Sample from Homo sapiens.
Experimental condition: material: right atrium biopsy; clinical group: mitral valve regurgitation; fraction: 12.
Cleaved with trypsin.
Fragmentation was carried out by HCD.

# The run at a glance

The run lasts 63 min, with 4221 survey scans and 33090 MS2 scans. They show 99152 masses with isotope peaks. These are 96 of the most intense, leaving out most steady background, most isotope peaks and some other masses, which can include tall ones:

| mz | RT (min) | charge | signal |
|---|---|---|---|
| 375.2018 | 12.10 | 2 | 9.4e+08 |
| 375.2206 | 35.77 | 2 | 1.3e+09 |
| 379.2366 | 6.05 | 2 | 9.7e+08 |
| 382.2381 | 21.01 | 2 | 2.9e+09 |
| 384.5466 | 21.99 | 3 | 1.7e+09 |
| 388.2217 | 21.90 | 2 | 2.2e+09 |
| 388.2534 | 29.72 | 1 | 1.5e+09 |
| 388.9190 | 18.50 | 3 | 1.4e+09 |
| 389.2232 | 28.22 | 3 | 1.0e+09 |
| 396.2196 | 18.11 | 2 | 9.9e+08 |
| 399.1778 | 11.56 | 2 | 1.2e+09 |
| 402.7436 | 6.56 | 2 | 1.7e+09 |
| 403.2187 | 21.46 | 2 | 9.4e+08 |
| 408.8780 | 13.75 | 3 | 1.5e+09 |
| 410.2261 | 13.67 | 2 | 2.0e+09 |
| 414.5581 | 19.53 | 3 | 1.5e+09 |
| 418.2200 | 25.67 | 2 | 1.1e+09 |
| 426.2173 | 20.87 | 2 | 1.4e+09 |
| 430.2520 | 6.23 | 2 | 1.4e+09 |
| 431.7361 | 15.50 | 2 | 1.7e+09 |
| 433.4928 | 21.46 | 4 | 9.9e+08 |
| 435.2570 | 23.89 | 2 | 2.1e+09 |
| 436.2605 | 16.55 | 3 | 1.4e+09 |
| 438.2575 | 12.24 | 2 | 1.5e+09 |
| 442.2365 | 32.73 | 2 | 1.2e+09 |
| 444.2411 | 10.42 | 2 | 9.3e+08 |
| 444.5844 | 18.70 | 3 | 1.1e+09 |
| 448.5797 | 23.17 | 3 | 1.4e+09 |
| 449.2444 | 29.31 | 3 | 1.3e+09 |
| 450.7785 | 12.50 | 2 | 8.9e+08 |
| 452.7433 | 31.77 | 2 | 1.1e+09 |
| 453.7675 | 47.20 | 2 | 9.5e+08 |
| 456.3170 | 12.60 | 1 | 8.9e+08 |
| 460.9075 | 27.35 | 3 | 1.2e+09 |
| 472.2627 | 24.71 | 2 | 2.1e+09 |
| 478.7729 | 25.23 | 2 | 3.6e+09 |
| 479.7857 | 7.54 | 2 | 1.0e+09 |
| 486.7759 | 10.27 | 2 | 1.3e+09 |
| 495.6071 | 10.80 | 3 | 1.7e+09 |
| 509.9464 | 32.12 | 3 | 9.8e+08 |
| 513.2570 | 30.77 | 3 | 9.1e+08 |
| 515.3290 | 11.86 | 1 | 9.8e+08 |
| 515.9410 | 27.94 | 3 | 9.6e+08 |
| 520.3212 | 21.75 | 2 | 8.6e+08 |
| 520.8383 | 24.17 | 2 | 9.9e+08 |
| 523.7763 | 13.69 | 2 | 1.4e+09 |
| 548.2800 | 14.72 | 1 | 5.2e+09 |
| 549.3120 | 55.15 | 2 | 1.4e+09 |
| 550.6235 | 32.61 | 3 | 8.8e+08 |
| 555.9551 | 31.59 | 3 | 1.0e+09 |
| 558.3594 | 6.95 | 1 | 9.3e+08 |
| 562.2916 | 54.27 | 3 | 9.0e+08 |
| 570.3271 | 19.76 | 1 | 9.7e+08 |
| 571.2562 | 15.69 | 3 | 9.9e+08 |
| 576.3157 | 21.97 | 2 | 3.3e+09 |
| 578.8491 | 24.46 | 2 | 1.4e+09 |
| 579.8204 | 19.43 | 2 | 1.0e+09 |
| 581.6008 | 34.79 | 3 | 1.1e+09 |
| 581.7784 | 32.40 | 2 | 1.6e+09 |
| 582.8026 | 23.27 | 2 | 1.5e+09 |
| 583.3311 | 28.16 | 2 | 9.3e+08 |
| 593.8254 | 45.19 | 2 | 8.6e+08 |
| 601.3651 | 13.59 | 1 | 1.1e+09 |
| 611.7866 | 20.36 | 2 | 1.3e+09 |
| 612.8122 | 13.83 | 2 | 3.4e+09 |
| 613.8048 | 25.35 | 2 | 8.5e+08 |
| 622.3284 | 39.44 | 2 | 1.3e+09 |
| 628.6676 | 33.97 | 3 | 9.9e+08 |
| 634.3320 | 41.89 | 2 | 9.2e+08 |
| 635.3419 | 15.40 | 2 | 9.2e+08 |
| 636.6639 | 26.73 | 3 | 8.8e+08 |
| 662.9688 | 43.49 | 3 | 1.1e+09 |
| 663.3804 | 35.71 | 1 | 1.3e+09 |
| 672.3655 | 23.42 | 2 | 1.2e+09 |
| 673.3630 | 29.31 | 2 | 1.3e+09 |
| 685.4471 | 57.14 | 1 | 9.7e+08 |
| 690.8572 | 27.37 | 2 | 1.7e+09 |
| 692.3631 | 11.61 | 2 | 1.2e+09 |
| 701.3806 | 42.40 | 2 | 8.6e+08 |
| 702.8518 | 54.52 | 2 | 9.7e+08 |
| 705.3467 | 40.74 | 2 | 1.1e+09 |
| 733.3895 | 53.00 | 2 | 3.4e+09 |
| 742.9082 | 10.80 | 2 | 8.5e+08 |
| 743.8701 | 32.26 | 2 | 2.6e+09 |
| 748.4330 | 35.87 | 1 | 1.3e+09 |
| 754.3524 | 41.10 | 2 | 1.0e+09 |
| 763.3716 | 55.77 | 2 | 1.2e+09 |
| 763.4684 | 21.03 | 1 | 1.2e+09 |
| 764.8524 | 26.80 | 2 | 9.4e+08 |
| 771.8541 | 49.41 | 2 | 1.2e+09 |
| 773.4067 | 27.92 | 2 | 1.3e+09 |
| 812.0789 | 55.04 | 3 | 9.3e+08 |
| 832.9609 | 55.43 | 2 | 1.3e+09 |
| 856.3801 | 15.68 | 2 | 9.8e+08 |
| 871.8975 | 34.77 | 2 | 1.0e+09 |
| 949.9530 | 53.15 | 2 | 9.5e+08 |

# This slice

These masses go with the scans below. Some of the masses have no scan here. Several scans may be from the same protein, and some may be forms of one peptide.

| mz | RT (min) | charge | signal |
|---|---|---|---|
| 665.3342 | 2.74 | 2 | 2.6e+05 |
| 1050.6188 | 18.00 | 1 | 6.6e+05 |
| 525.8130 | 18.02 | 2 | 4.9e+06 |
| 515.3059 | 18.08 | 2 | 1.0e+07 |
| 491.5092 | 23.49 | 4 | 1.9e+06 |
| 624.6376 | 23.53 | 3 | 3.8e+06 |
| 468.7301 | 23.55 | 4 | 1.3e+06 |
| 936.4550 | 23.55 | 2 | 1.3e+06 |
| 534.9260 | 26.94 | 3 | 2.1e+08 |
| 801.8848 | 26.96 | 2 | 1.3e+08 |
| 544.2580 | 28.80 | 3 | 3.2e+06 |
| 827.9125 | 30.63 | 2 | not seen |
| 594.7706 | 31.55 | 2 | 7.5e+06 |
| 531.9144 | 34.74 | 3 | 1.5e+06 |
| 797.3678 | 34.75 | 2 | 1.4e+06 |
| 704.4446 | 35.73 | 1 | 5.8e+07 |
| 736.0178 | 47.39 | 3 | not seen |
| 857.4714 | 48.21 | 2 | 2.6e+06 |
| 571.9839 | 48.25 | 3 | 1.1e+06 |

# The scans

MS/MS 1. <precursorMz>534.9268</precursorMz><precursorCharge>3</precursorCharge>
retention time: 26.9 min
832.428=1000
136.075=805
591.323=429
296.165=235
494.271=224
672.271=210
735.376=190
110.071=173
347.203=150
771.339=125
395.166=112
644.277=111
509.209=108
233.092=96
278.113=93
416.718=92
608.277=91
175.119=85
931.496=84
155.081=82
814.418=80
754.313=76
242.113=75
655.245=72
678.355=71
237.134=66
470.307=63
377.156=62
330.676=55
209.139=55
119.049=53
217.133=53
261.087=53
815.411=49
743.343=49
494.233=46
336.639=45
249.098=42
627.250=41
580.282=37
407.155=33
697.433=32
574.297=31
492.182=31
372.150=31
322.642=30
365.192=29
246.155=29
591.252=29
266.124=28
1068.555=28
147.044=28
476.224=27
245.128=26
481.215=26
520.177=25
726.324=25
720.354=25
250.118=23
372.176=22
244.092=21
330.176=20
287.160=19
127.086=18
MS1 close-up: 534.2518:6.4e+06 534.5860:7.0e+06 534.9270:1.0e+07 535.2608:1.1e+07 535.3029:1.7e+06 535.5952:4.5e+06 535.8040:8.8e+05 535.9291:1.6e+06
What each peak is: 175.119 -> y1 +R; 246.155 -> y2 +A; 347.203 -> y3 +T; 494.271 -> y4 +F; 591.323 -> y5 +P; 296.165 -> y5++; 678.355 -> y6 +S; 735.376 -> y7 +G; 832.428 -> y8 +P; 416.718 -> y8++; 931.496 -> y9 +V; 1068.555 -> y10 +H; 720.354 -> y13++ +NEQ; 278.113 -> b2 +YN; 407.155 -> b3 +E; 672.271 -> b5 +QH; 336.639 -> b5++; 771.339 -> b6 +V; 330.176 -> y3-NH3; 574.297 -> y5-NH3; 287.160 -> y5-H2O++; 330.676 -> y6-H2O++; 814.418 -> y8-H2O; 261.087 -> b2-NH3; 655.245 -> b5-NH3; 754.313 -> b6-NH3; 250.118 -> a2; 644.277 -> a5; 743.343 -> a6; 127.086 -> internal-PG-CO; 155.081 -> internal-PG; 209.139 -> internal-HV-CO; 217.133 -> internal-PF-CO; 237.134 -> internal-HV; 242.113 -> internal-PGS; 244.092 -> internal-NE; 245.128 -> internal-PF; 266.124 -> internal-QH; 365.192 -> internal-QHV; 372.150 -> internal-NEQ; 377.156 -> internal-EQH-H2O; 395.166 -> internal-EQH; 494.233 -> internal-EQHV; 509.209 -> internal-NEQH; 110.071 -> immonium H; 136.075 -> immonium Y
Proposed sequence: YNEQHVPGSPFTAR (prob. 99%)

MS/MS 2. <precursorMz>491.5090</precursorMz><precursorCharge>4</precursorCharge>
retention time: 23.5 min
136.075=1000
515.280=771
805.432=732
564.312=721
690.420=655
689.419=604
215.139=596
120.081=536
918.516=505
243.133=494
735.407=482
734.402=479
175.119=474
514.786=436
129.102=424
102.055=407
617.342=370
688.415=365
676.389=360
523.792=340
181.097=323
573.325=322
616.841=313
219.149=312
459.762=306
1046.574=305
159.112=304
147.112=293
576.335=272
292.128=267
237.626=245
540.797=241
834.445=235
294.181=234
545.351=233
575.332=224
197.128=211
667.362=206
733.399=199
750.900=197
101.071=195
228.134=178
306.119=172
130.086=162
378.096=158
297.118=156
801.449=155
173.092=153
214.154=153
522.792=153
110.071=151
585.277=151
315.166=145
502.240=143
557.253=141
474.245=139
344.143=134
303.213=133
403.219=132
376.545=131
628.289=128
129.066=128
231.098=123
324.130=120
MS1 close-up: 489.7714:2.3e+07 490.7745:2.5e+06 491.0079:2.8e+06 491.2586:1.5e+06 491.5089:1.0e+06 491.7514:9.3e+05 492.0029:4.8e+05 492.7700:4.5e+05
What each peak is: nothing assigned
Proposed sequence: no confident match

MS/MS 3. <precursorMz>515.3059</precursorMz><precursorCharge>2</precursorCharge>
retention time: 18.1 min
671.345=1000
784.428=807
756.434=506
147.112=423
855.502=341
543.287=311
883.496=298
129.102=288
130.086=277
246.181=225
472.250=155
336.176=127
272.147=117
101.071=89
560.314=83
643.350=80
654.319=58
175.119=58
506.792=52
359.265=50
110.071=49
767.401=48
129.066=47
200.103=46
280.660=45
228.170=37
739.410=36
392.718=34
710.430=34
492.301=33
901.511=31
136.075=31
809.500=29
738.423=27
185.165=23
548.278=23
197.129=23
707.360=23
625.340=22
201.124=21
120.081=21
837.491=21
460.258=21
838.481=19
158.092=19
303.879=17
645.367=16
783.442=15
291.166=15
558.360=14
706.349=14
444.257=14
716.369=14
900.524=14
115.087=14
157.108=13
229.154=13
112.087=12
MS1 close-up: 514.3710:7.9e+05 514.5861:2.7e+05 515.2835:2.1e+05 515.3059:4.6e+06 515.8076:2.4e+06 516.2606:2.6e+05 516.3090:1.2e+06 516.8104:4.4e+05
What each peak is: 147.112 -> y1 +K; 246.181 -> y2 +V; 359.265 -> y3 +L; 558.360 -> y5 +AQ; 472.250 -> b4; 543.287 -> b5 +A; 272.147 -> b5++; 671.345 -> b6 +Q; 336.176 -> b6++; 784.428 -> b7 +L; 392.718 -> b7++; 883.496 -> b8 +V; 129.102 -> y1-H2O; 130.086 -> y1-NH3; 228.170 -> y2-H2O; 229.154 -> y2-NH3; 654.319 -> b6-NH3; 767.401 -> b7-NH3; 444.257 -> a4; 643.350 -> a6; 756.434 -> a7; 855.502 -> a8; 506.792 -> parent-NH3++; 200.103 -> internal-AQ; 201.124 -> internal-TV; 101.071 -> immonium Q; 112.087 -> immonium R-NH3
Proposed sequence: RS[Formyl]TVAQLVK (prob. 55%); or RST[Formyl]VAQLVK (prob. 35%)
The fragments leave the site open.

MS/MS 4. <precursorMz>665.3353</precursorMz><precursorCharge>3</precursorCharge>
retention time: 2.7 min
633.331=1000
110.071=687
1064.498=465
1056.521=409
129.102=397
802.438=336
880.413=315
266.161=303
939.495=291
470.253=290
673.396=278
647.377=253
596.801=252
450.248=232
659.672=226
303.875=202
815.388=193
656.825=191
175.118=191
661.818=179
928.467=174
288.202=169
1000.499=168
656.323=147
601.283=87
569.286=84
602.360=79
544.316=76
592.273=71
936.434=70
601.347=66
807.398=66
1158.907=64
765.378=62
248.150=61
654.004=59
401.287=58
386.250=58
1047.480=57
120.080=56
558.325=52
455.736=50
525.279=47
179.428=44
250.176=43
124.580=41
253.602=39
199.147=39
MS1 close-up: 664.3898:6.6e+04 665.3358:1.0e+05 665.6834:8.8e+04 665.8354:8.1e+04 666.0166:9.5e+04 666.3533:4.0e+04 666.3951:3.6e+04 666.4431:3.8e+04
What each peak is: nothing assigned
Proposed sequence: not identified

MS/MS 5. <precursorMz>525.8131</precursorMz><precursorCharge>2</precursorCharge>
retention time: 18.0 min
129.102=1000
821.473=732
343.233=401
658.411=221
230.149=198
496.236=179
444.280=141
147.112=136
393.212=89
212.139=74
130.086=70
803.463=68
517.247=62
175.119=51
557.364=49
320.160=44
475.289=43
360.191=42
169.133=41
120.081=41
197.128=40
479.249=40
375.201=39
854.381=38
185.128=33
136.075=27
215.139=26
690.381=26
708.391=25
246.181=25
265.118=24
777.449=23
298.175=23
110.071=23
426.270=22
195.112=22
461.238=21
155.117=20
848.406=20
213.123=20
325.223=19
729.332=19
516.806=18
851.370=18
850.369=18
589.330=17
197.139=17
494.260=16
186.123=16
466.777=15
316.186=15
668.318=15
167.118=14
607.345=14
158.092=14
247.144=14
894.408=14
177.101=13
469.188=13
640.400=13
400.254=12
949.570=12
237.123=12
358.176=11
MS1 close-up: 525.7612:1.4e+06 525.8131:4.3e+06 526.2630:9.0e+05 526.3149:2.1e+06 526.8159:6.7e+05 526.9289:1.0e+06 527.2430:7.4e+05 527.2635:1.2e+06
What each peak is: 147.112 -> y1 +K; 246.181 -> y2 +V; 343.233 -> y3 +P; 444.280 -> y4 +T; 557.364 -> y5 +I; 658.411 -> y6 +T; 821.473 -> y7 +Y; 949.570 -> y8 +K; 475.289 -> y8++; 230.149 -> b2 +TK; 393.212 -> b3 +Y; 494.260 -> b4 +T; 607.345 -> b5 +I; 708.391 -> b6 +T; 129.102 -> y1-H2O; 130.086 -> y1-NH3; 325.223 -> y3-H2O; 426.270 -> y4-H2O; 640.400 -> y6-H2O; 803.463 -> y7-H2O; 466.777 -> y8-NH3++; 212.139 -> b2-H2O; 213.123 -> b2-NH3; 375.201 -> b3-H2O; 589.330 -> b5-H2O; 690.381 -> b6-H2O; 516.806 -> parent-H2O++; 169.133 -> internal-PV-CO; 197.128 -> internal-PV; 215.139 -> internal-TI; 237.123 -> internal-YT-CO; 265.118 -> internal-YT; 298.175 -> internal-TPV; 316.186 -> internal-TIT; 479.249 -> internal-YTIT; 136.075 -> immonium Y
Proposed sequence: TKYTITPVK (prob. 99%)

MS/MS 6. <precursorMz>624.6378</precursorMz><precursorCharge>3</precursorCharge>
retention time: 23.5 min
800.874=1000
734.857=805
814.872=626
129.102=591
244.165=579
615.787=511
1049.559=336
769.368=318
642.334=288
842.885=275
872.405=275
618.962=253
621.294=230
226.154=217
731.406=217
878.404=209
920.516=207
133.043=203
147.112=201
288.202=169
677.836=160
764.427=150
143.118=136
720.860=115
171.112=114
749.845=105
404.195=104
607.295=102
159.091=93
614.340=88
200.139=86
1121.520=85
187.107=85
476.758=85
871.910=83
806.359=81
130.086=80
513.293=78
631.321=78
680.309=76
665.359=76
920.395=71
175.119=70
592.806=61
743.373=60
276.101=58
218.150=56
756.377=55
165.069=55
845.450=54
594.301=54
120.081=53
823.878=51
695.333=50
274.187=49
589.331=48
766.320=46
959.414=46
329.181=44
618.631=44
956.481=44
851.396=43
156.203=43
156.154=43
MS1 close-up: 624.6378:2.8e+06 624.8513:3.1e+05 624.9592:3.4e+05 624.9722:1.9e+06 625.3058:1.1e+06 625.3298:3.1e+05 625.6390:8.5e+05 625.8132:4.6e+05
What each peak is: 147.112 -> y1 +K; 244.165 -> y2 +P; 404.195 -> y3 +C[Carbamidomethyl]; 631.321 -> y5 +LN; 920.395 -> y7 +C[Carbamidomethyl]E; 615.787 -> y10++ +PGR; 680.309 -> y11++ +E; 851.396 -> y13++ +WR; 171.112 -> b2 +VA; 513.293 -> b4 +WR; 642.334 -> b5 +E; 476.758 -> b8++ +PGR; 621.294 -> b10++ +C[Carbamidomethyl]E; 677.836 -> b11++ +L; 734.857 -> b12++ +N; 814.872 -> b13++ +C[Carbamidomethyl]; 129.102 -> y1-H2O; 130.086 -> y1-NH3; 226.154 -> y2-H2O; 749.845 -> y12-NH3++; 842.885 -> y13-NH3++; 878.404 -> y14-NH3++; 806.359 -> b13-NH3++; 143.118 -> a2; 614.340 -> a5; 618.631 -> parent-H2O+++; 618.962 -> parent-NH3+++; 133.043 -> immonium C(cam); 159.091 -> immonium W
Proposed sequence: VAWREPGRC[Carbamidomethyl]ELNC[Carbamidomethyl]PK (prob. 99%)
Probably mixed in: AKEGVVYVEVR, 2+, precursor 624.85. Ions: 175.119 -> y1; 200.139 -> b2; 274.187 -> y2; 329.181 -> b3; 665.359 -> y5; 764.427 -> y6; 920.516 -> y8; 1049.559 -> y9

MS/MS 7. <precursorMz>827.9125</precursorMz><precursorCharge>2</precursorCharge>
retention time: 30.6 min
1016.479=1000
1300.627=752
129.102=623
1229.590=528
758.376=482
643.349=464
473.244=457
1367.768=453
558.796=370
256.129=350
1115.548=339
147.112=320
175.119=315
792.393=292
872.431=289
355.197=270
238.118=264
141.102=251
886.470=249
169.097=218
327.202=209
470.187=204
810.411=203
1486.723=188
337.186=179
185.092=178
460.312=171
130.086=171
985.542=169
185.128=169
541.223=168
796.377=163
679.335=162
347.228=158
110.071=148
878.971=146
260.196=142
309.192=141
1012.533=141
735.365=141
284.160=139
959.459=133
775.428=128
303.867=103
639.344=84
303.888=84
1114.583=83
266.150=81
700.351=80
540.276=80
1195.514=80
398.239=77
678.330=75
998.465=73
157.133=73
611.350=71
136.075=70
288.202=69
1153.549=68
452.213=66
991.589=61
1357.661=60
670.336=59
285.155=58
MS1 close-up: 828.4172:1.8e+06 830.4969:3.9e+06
What each peak is: 147.112 -> y1 +K; 260.196 -> y2 +L; 347.228 -> y3 +S; 460.312 -> y4 +L; 735.365 -> y6 +C[Carbamidomethyl]D; 872.431 -> y7 +H; 959.459 -> y8 +S; 1016.479 -> y9 +G; 1115.548 -> y10 +V; 1229.590 -> y11 +N; 1300.627 -> y12 +A; 700.351 -> y13++ +V; 1486.723 -> y14 +S; 792.393 -> y15++ +P; 169.097 -> b2 +AP; 256.129 -> b3 +S; 355.197 -> b4 +V; 540.276 -> b6 +AN; 639.344 -> b7 +V; 1195.514 -> b12; 129.102 -> y1-H2O; 130.086 -> y1-NH3; 998.465 -> y9-H2O; 238.118 -> b3-H2O; 337.186 -> b4-H2O; 679.335 -> b8-NH3; 452.213 -> b10-NH3++; 141.102 -> a2; 327.202 -> a4; 611.350 -> a7; 185.092 -> internal-PS; 266.150 -> internal-PSV-H2O; 284.160 -> internal-PSV; 285.155 -> internal-VAN; 110.071 -> immonium H
Proposed sequence: APSVANVGSHC[Carbamidomethyl]DLSLK (prob. 99%)

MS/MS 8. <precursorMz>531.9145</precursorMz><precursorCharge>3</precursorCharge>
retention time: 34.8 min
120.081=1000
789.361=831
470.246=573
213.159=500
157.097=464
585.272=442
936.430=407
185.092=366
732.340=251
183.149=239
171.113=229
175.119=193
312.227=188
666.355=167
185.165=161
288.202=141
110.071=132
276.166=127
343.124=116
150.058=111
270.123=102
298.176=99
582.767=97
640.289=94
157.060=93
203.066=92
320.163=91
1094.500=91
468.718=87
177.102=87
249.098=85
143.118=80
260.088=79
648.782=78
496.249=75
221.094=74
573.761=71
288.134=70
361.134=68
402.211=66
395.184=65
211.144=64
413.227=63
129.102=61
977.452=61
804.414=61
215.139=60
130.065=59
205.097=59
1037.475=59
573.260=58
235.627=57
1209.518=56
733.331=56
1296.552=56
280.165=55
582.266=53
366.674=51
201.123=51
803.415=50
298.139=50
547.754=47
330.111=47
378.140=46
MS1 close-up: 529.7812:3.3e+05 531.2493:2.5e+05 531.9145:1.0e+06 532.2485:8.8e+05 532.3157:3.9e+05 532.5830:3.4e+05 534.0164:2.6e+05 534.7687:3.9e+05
What each peak is: 175.119 -> y1 +R; 276.166 -> y2 +T; 413.227 -> y3 +H; 470.246 -> y4 +G; 235.627 -> y4++; 585.272 -> y5 +D; 732.340 -> y6 +F; 366.674 -> y6++; 789.361 -> y7 +G; 395.184 -> y7++; 936.430 -> y8 +F; 468.718 -> y8++; 1037.475 -> y9 +T; 1094.500 -> y10 +G; 547.754 -> y10++; 1209.518 -> y11 +N[Deamidated]; 1296.552 -> y12 +S; 648.782 -> y12++; 185.092 -> b2 +SP; 298.176 -> b3 +I; 280.165 -> b3-H2O; 640.289 -> b7-H2O; 157.097 -> a2; 177.102 -> internal-FG-CO; 183.149 -> internal-PI-CO; 201.123 -> internal-IS; 203.066 -> internal-SN[Deamidated]; 205.097 -> internal-FG; 211.144 -> internal-PI; 260.088 -> internal-SN[Deamidated]G; 361.134 -> internal-SN[Deamidated]GT; 110.071 -> immonium H; 120.081 -> immonium F
Proposed sequence: SPISN[Deamidated]GTFGFDGHTR (prob. 98%)

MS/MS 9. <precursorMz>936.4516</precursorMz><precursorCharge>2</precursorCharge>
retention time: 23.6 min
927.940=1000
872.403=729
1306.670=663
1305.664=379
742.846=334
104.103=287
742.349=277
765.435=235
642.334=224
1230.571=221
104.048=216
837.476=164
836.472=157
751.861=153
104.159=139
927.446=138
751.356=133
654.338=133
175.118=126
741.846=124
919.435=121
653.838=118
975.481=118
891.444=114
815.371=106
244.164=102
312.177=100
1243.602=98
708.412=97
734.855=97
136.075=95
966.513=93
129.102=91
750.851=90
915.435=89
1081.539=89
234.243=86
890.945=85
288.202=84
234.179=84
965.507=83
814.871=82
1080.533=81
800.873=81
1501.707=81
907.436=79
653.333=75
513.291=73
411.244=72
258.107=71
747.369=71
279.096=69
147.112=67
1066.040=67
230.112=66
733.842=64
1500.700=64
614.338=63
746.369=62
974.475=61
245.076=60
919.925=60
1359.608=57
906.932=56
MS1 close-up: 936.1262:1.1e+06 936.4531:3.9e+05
The same neutral mass as scan 6, at another charge and at about the same time. The peaks in common include that scan's b4, b5, b12++, b13++, y1 and y2.
What each peak is: 147.112 -> y1 +K; 244.164 -> y2 +P; 1230.571 -> y10; 1359.608 -> y11 +E; 513.291 -> b4; 642.334 -> b5 +E; 734.855 -> b12++; 814.871 -> b13++ +C[Carbamidomethyl]; 129.102 -> y1-H2O; 742.349 -> y6-H2O; 614.338 -> a5; 927.446 -> parent-H2O++; 927.940 -> parent-NH3++; 815.371 -> b13++ isotope
Proposed sequence: VAWREPGRC[Carbamidomethyl]ELNC[Carbamidomethyl]PK (prob. 90%)

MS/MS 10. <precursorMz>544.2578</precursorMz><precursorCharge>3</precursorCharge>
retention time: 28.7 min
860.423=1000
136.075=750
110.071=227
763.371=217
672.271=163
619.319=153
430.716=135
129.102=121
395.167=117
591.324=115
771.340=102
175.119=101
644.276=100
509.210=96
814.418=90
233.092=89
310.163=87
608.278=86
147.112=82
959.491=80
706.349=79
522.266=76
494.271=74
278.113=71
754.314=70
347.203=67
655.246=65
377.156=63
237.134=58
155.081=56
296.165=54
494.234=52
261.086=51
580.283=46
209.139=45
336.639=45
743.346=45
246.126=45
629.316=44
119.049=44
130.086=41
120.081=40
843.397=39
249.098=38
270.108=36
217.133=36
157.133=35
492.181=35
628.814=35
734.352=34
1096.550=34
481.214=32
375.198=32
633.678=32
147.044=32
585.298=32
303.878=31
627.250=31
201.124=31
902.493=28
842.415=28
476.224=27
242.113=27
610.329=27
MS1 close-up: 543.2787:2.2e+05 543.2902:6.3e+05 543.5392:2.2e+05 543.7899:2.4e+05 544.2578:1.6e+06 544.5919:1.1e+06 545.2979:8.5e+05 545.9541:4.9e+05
Compared with scan 1, this peptide measures about 27.99 Da heavier. Shared peaks include that scan's b2, b5, b5++, b6 and y1. Moved by the same mass, divided by the ion's charge: scan 1's y3 to 375.198, y4 to 522.266, y5 to 619.319, y5++ to 310.163, y6 to 706.349.
What each peak is: 175.119 -> y1 +R; 375.198 -> y3 +T[Formyl]A; 522.266 -> y4 +F; 619.319 -> y5 +P; 310.163 -> y5++; 706.349 -> y6 +S; 763.371 -> y7 +G; 860.423 -> y8 +P; 430.716 -> y8++; 959.491 -> y9 +V; 1096.550 -> y10 +H; 734.352 -> y13++ +NEQ; 278.113 -> b2 +YN; 672.271 -> b5 +EQH; 336.639 -> b5++; 771.340 -> b6 +V; 842.415 -> y8-H2O; 843.397 -> y8-NH3; 261.086 -> b2-NH3; 655.246 -> b5-NH3; 754.314 -> b6-NH3; 644.276 -> a5; 743.346 -> a6; 155.081 -> internal-PG; 209.139 -> internal-HV-CO; 237.134 -> internal-HV; 242.113 -> internal-PGS; 377.156 -> internal-EQH-H2O; 395.167 -> internal-EQH; 494.234 -> internal-EQHV; 509.210 -> internal-NEQH; 110.071 -> immonium H; 120.081 -> immonium F; 136.075 -> immonium Y
Proposed sequence: YNEQHVPGSPFT[Formyl]AR (prob. 50%); or YNEQHVPGS[Formyl]PFTAR (prob. 35%)
The fragments leave the site open.

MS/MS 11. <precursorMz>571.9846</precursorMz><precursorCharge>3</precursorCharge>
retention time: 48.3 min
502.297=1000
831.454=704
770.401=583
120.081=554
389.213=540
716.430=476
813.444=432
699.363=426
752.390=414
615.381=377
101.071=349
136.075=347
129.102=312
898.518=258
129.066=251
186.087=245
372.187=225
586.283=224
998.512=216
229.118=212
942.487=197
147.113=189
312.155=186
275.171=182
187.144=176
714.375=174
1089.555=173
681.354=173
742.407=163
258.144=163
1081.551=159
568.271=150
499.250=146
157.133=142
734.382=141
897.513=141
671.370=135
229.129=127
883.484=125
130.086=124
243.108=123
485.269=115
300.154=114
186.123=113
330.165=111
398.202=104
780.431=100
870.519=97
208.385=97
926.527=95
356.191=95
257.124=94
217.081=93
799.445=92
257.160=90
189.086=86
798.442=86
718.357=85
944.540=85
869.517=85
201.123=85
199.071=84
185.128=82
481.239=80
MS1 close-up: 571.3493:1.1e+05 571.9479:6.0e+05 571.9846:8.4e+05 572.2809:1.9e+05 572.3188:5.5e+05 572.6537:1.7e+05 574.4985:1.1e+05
What each peak is: 147.113 -> y1 +K; 275.171 -> y2 +Q; 389.213 -> y3 +N; 502.297 -> y4 +I; 615.381 -> y5 +I; 716.430 -> y6 +T; 831.454 -> y7 +D; 944.540 -> y8 +I; 398.202 -> b4; 499.250 -> b5 +T; 586.283 -> b6 +S; 699.363 -> b7 +I; 770.401 -> b8 +A; 883.484 -> b9 +I; 998.512 -> b10 +D; 129.102 -> y1-H2O; 130.086 -> y1-NH3; 257.160 -> y2-H2O; 258.144 -> y2-NH3; 372.187 -> y3-NH3; 485.269 -> y4-NH3; 813.444 -> y7-H2O; 926.527 -> y8-H2O; 481.239 -> b5-H2O; 568.271 -> b6-H2O; 681.354 -> b7-H2O; 752.390 -> b8-H2O; 1081.551 -> b11-H2O; 671.370 -> a7; 742.407 -> a8; 157.133 -> internal-IA-CO; 185.128 -> internal-IA; 186.123 -> internal-GK; 189.086 -> internal-TS; 199.071 -> internal-DT-H2O; 201.123 -> internal-SI; 217.081 -> internal-DT; 229.118 -> internal-ID; 243.108 -> internal-NQ; 300.154 -> internal-AID; 312.155 -> internal-IDT-H2O; 330.165 -> internal-IDT; 356.191 -> internal-INQ; 101.071 -> immonium Q
Proposed sequence: [Gln->pyro-Glu]-QTGKTSIAIDTIINQK (prob. 99%)

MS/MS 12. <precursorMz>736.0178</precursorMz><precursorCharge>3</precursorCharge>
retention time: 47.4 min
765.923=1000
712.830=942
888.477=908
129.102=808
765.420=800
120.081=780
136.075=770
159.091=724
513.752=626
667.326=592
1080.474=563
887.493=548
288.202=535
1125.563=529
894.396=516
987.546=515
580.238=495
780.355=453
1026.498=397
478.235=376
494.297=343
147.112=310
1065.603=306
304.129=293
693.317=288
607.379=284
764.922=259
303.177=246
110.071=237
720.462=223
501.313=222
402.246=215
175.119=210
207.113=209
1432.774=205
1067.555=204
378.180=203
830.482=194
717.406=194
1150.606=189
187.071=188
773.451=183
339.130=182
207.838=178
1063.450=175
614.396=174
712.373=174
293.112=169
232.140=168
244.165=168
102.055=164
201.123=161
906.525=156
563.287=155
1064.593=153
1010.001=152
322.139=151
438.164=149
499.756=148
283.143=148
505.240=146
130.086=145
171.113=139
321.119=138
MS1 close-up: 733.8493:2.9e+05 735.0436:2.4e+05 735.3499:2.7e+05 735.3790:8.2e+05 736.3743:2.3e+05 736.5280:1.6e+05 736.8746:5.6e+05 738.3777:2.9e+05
What each peak is: 147.112 -> y1 +K; 378.180 -> y3 +C[Carbamidomethyl]A; 580.238 -> y5 +SD; 693.317 -> y6 +I; 780.355 -> y7 +S; 894.396 -> y8 +N; 1080.474 -> y9 +W; 712.373 -> b6; 478.235 -> b8++ +EN; 1026.498 -> b9 +A; 513.752 -> b9++; 1125.563 -> b10 +V; 563.287 -> b10++; 129.102 -> y1-H2O; 130.086 -> y1-NH3; 201.123 -> y2-NH3; 1063.450 -> y9-NH3; 505.240 -> b9-NH3++; 102.055 -> immonium E; 110.071 -> immonium H; 120.081 -> immonium F; 159.091 -> immonium W
Proposed sequence: KGELHFENAVWNSISDC[Carbamidomethyl]AK picked at isotope +1 (prob. 99%)

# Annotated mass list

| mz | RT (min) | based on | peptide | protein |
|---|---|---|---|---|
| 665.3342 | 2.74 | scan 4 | not assigned | - |
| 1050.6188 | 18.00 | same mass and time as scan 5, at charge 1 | TKYTITPVK | MRPL2 |
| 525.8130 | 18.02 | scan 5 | TKYTITPVK | MRPL2 |
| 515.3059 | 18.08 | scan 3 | RS[Formyl]TVAQLVK (site uncertain) | ATP5F1A |
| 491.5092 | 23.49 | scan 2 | not assigned | - |
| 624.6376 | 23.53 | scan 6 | VAWREPGRC[Carbamidomethyl]ELNC[Carbamidomethyl]PK | VWF |
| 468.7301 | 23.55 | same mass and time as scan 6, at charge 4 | VAWREPGRC[Carbamidomethyl]ELNC[Carbamidomethyl]PK | VWF |
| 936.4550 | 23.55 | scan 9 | VAWREPGRC[Carbamidomethyl]ELNC[Carbamidomethyl]PK | VWF |
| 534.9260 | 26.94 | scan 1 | YNEQHVPGSPFTAR | FLNA |
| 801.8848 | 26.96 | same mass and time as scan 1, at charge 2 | YNEQHVPGSPFTAR | FLNA |
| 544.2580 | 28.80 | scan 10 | YNEQHVPGSPFT[Formyl]AR (site uncertain) | FLNA |
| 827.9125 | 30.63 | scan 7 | APSVANVGSHC[Carbamidomethyl]DLSLK | FLNA |
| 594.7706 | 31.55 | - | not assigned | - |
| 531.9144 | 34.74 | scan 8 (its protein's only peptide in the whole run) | SPISN[Deamidated]GTFGFDGHTR | SLC20A2 (rests on one peptide) |
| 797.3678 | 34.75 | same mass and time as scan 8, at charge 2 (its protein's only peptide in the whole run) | SPISN[Deamidated]GTFGFDGHTR | SLC20A2 (rests on one peptide) |
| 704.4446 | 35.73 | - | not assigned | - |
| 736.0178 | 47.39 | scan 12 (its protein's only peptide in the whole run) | KGELHFENAVWNSISDC[Carbamidomethyl]AK picked at isotope +1 | STK33 (rests on one peptide) |
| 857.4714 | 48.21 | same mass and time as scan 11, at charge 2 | [Gln->pyro-Glu]-QTGKTSIAIDTIINQK | ATP5F1A |
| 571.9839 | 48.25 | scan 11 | [Gln->pyro-Glu]-QTGKTSIAIDTIINQK | ATP5F1A |

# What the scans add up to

- Scans 1, 7 and 10: 2 peptides of Filamin-A (FLNA, P21333). These scans cover residues 1938-1951 and 2150-2165 of its 2647 residues.
- Scans 3 and 11: 2 peptides of ATP synthase F(1) complex subunit alpha, mitochondrial (ATP5F1A, P25705). These scans cover residues 215-230 and 253-261 of its 553 residues.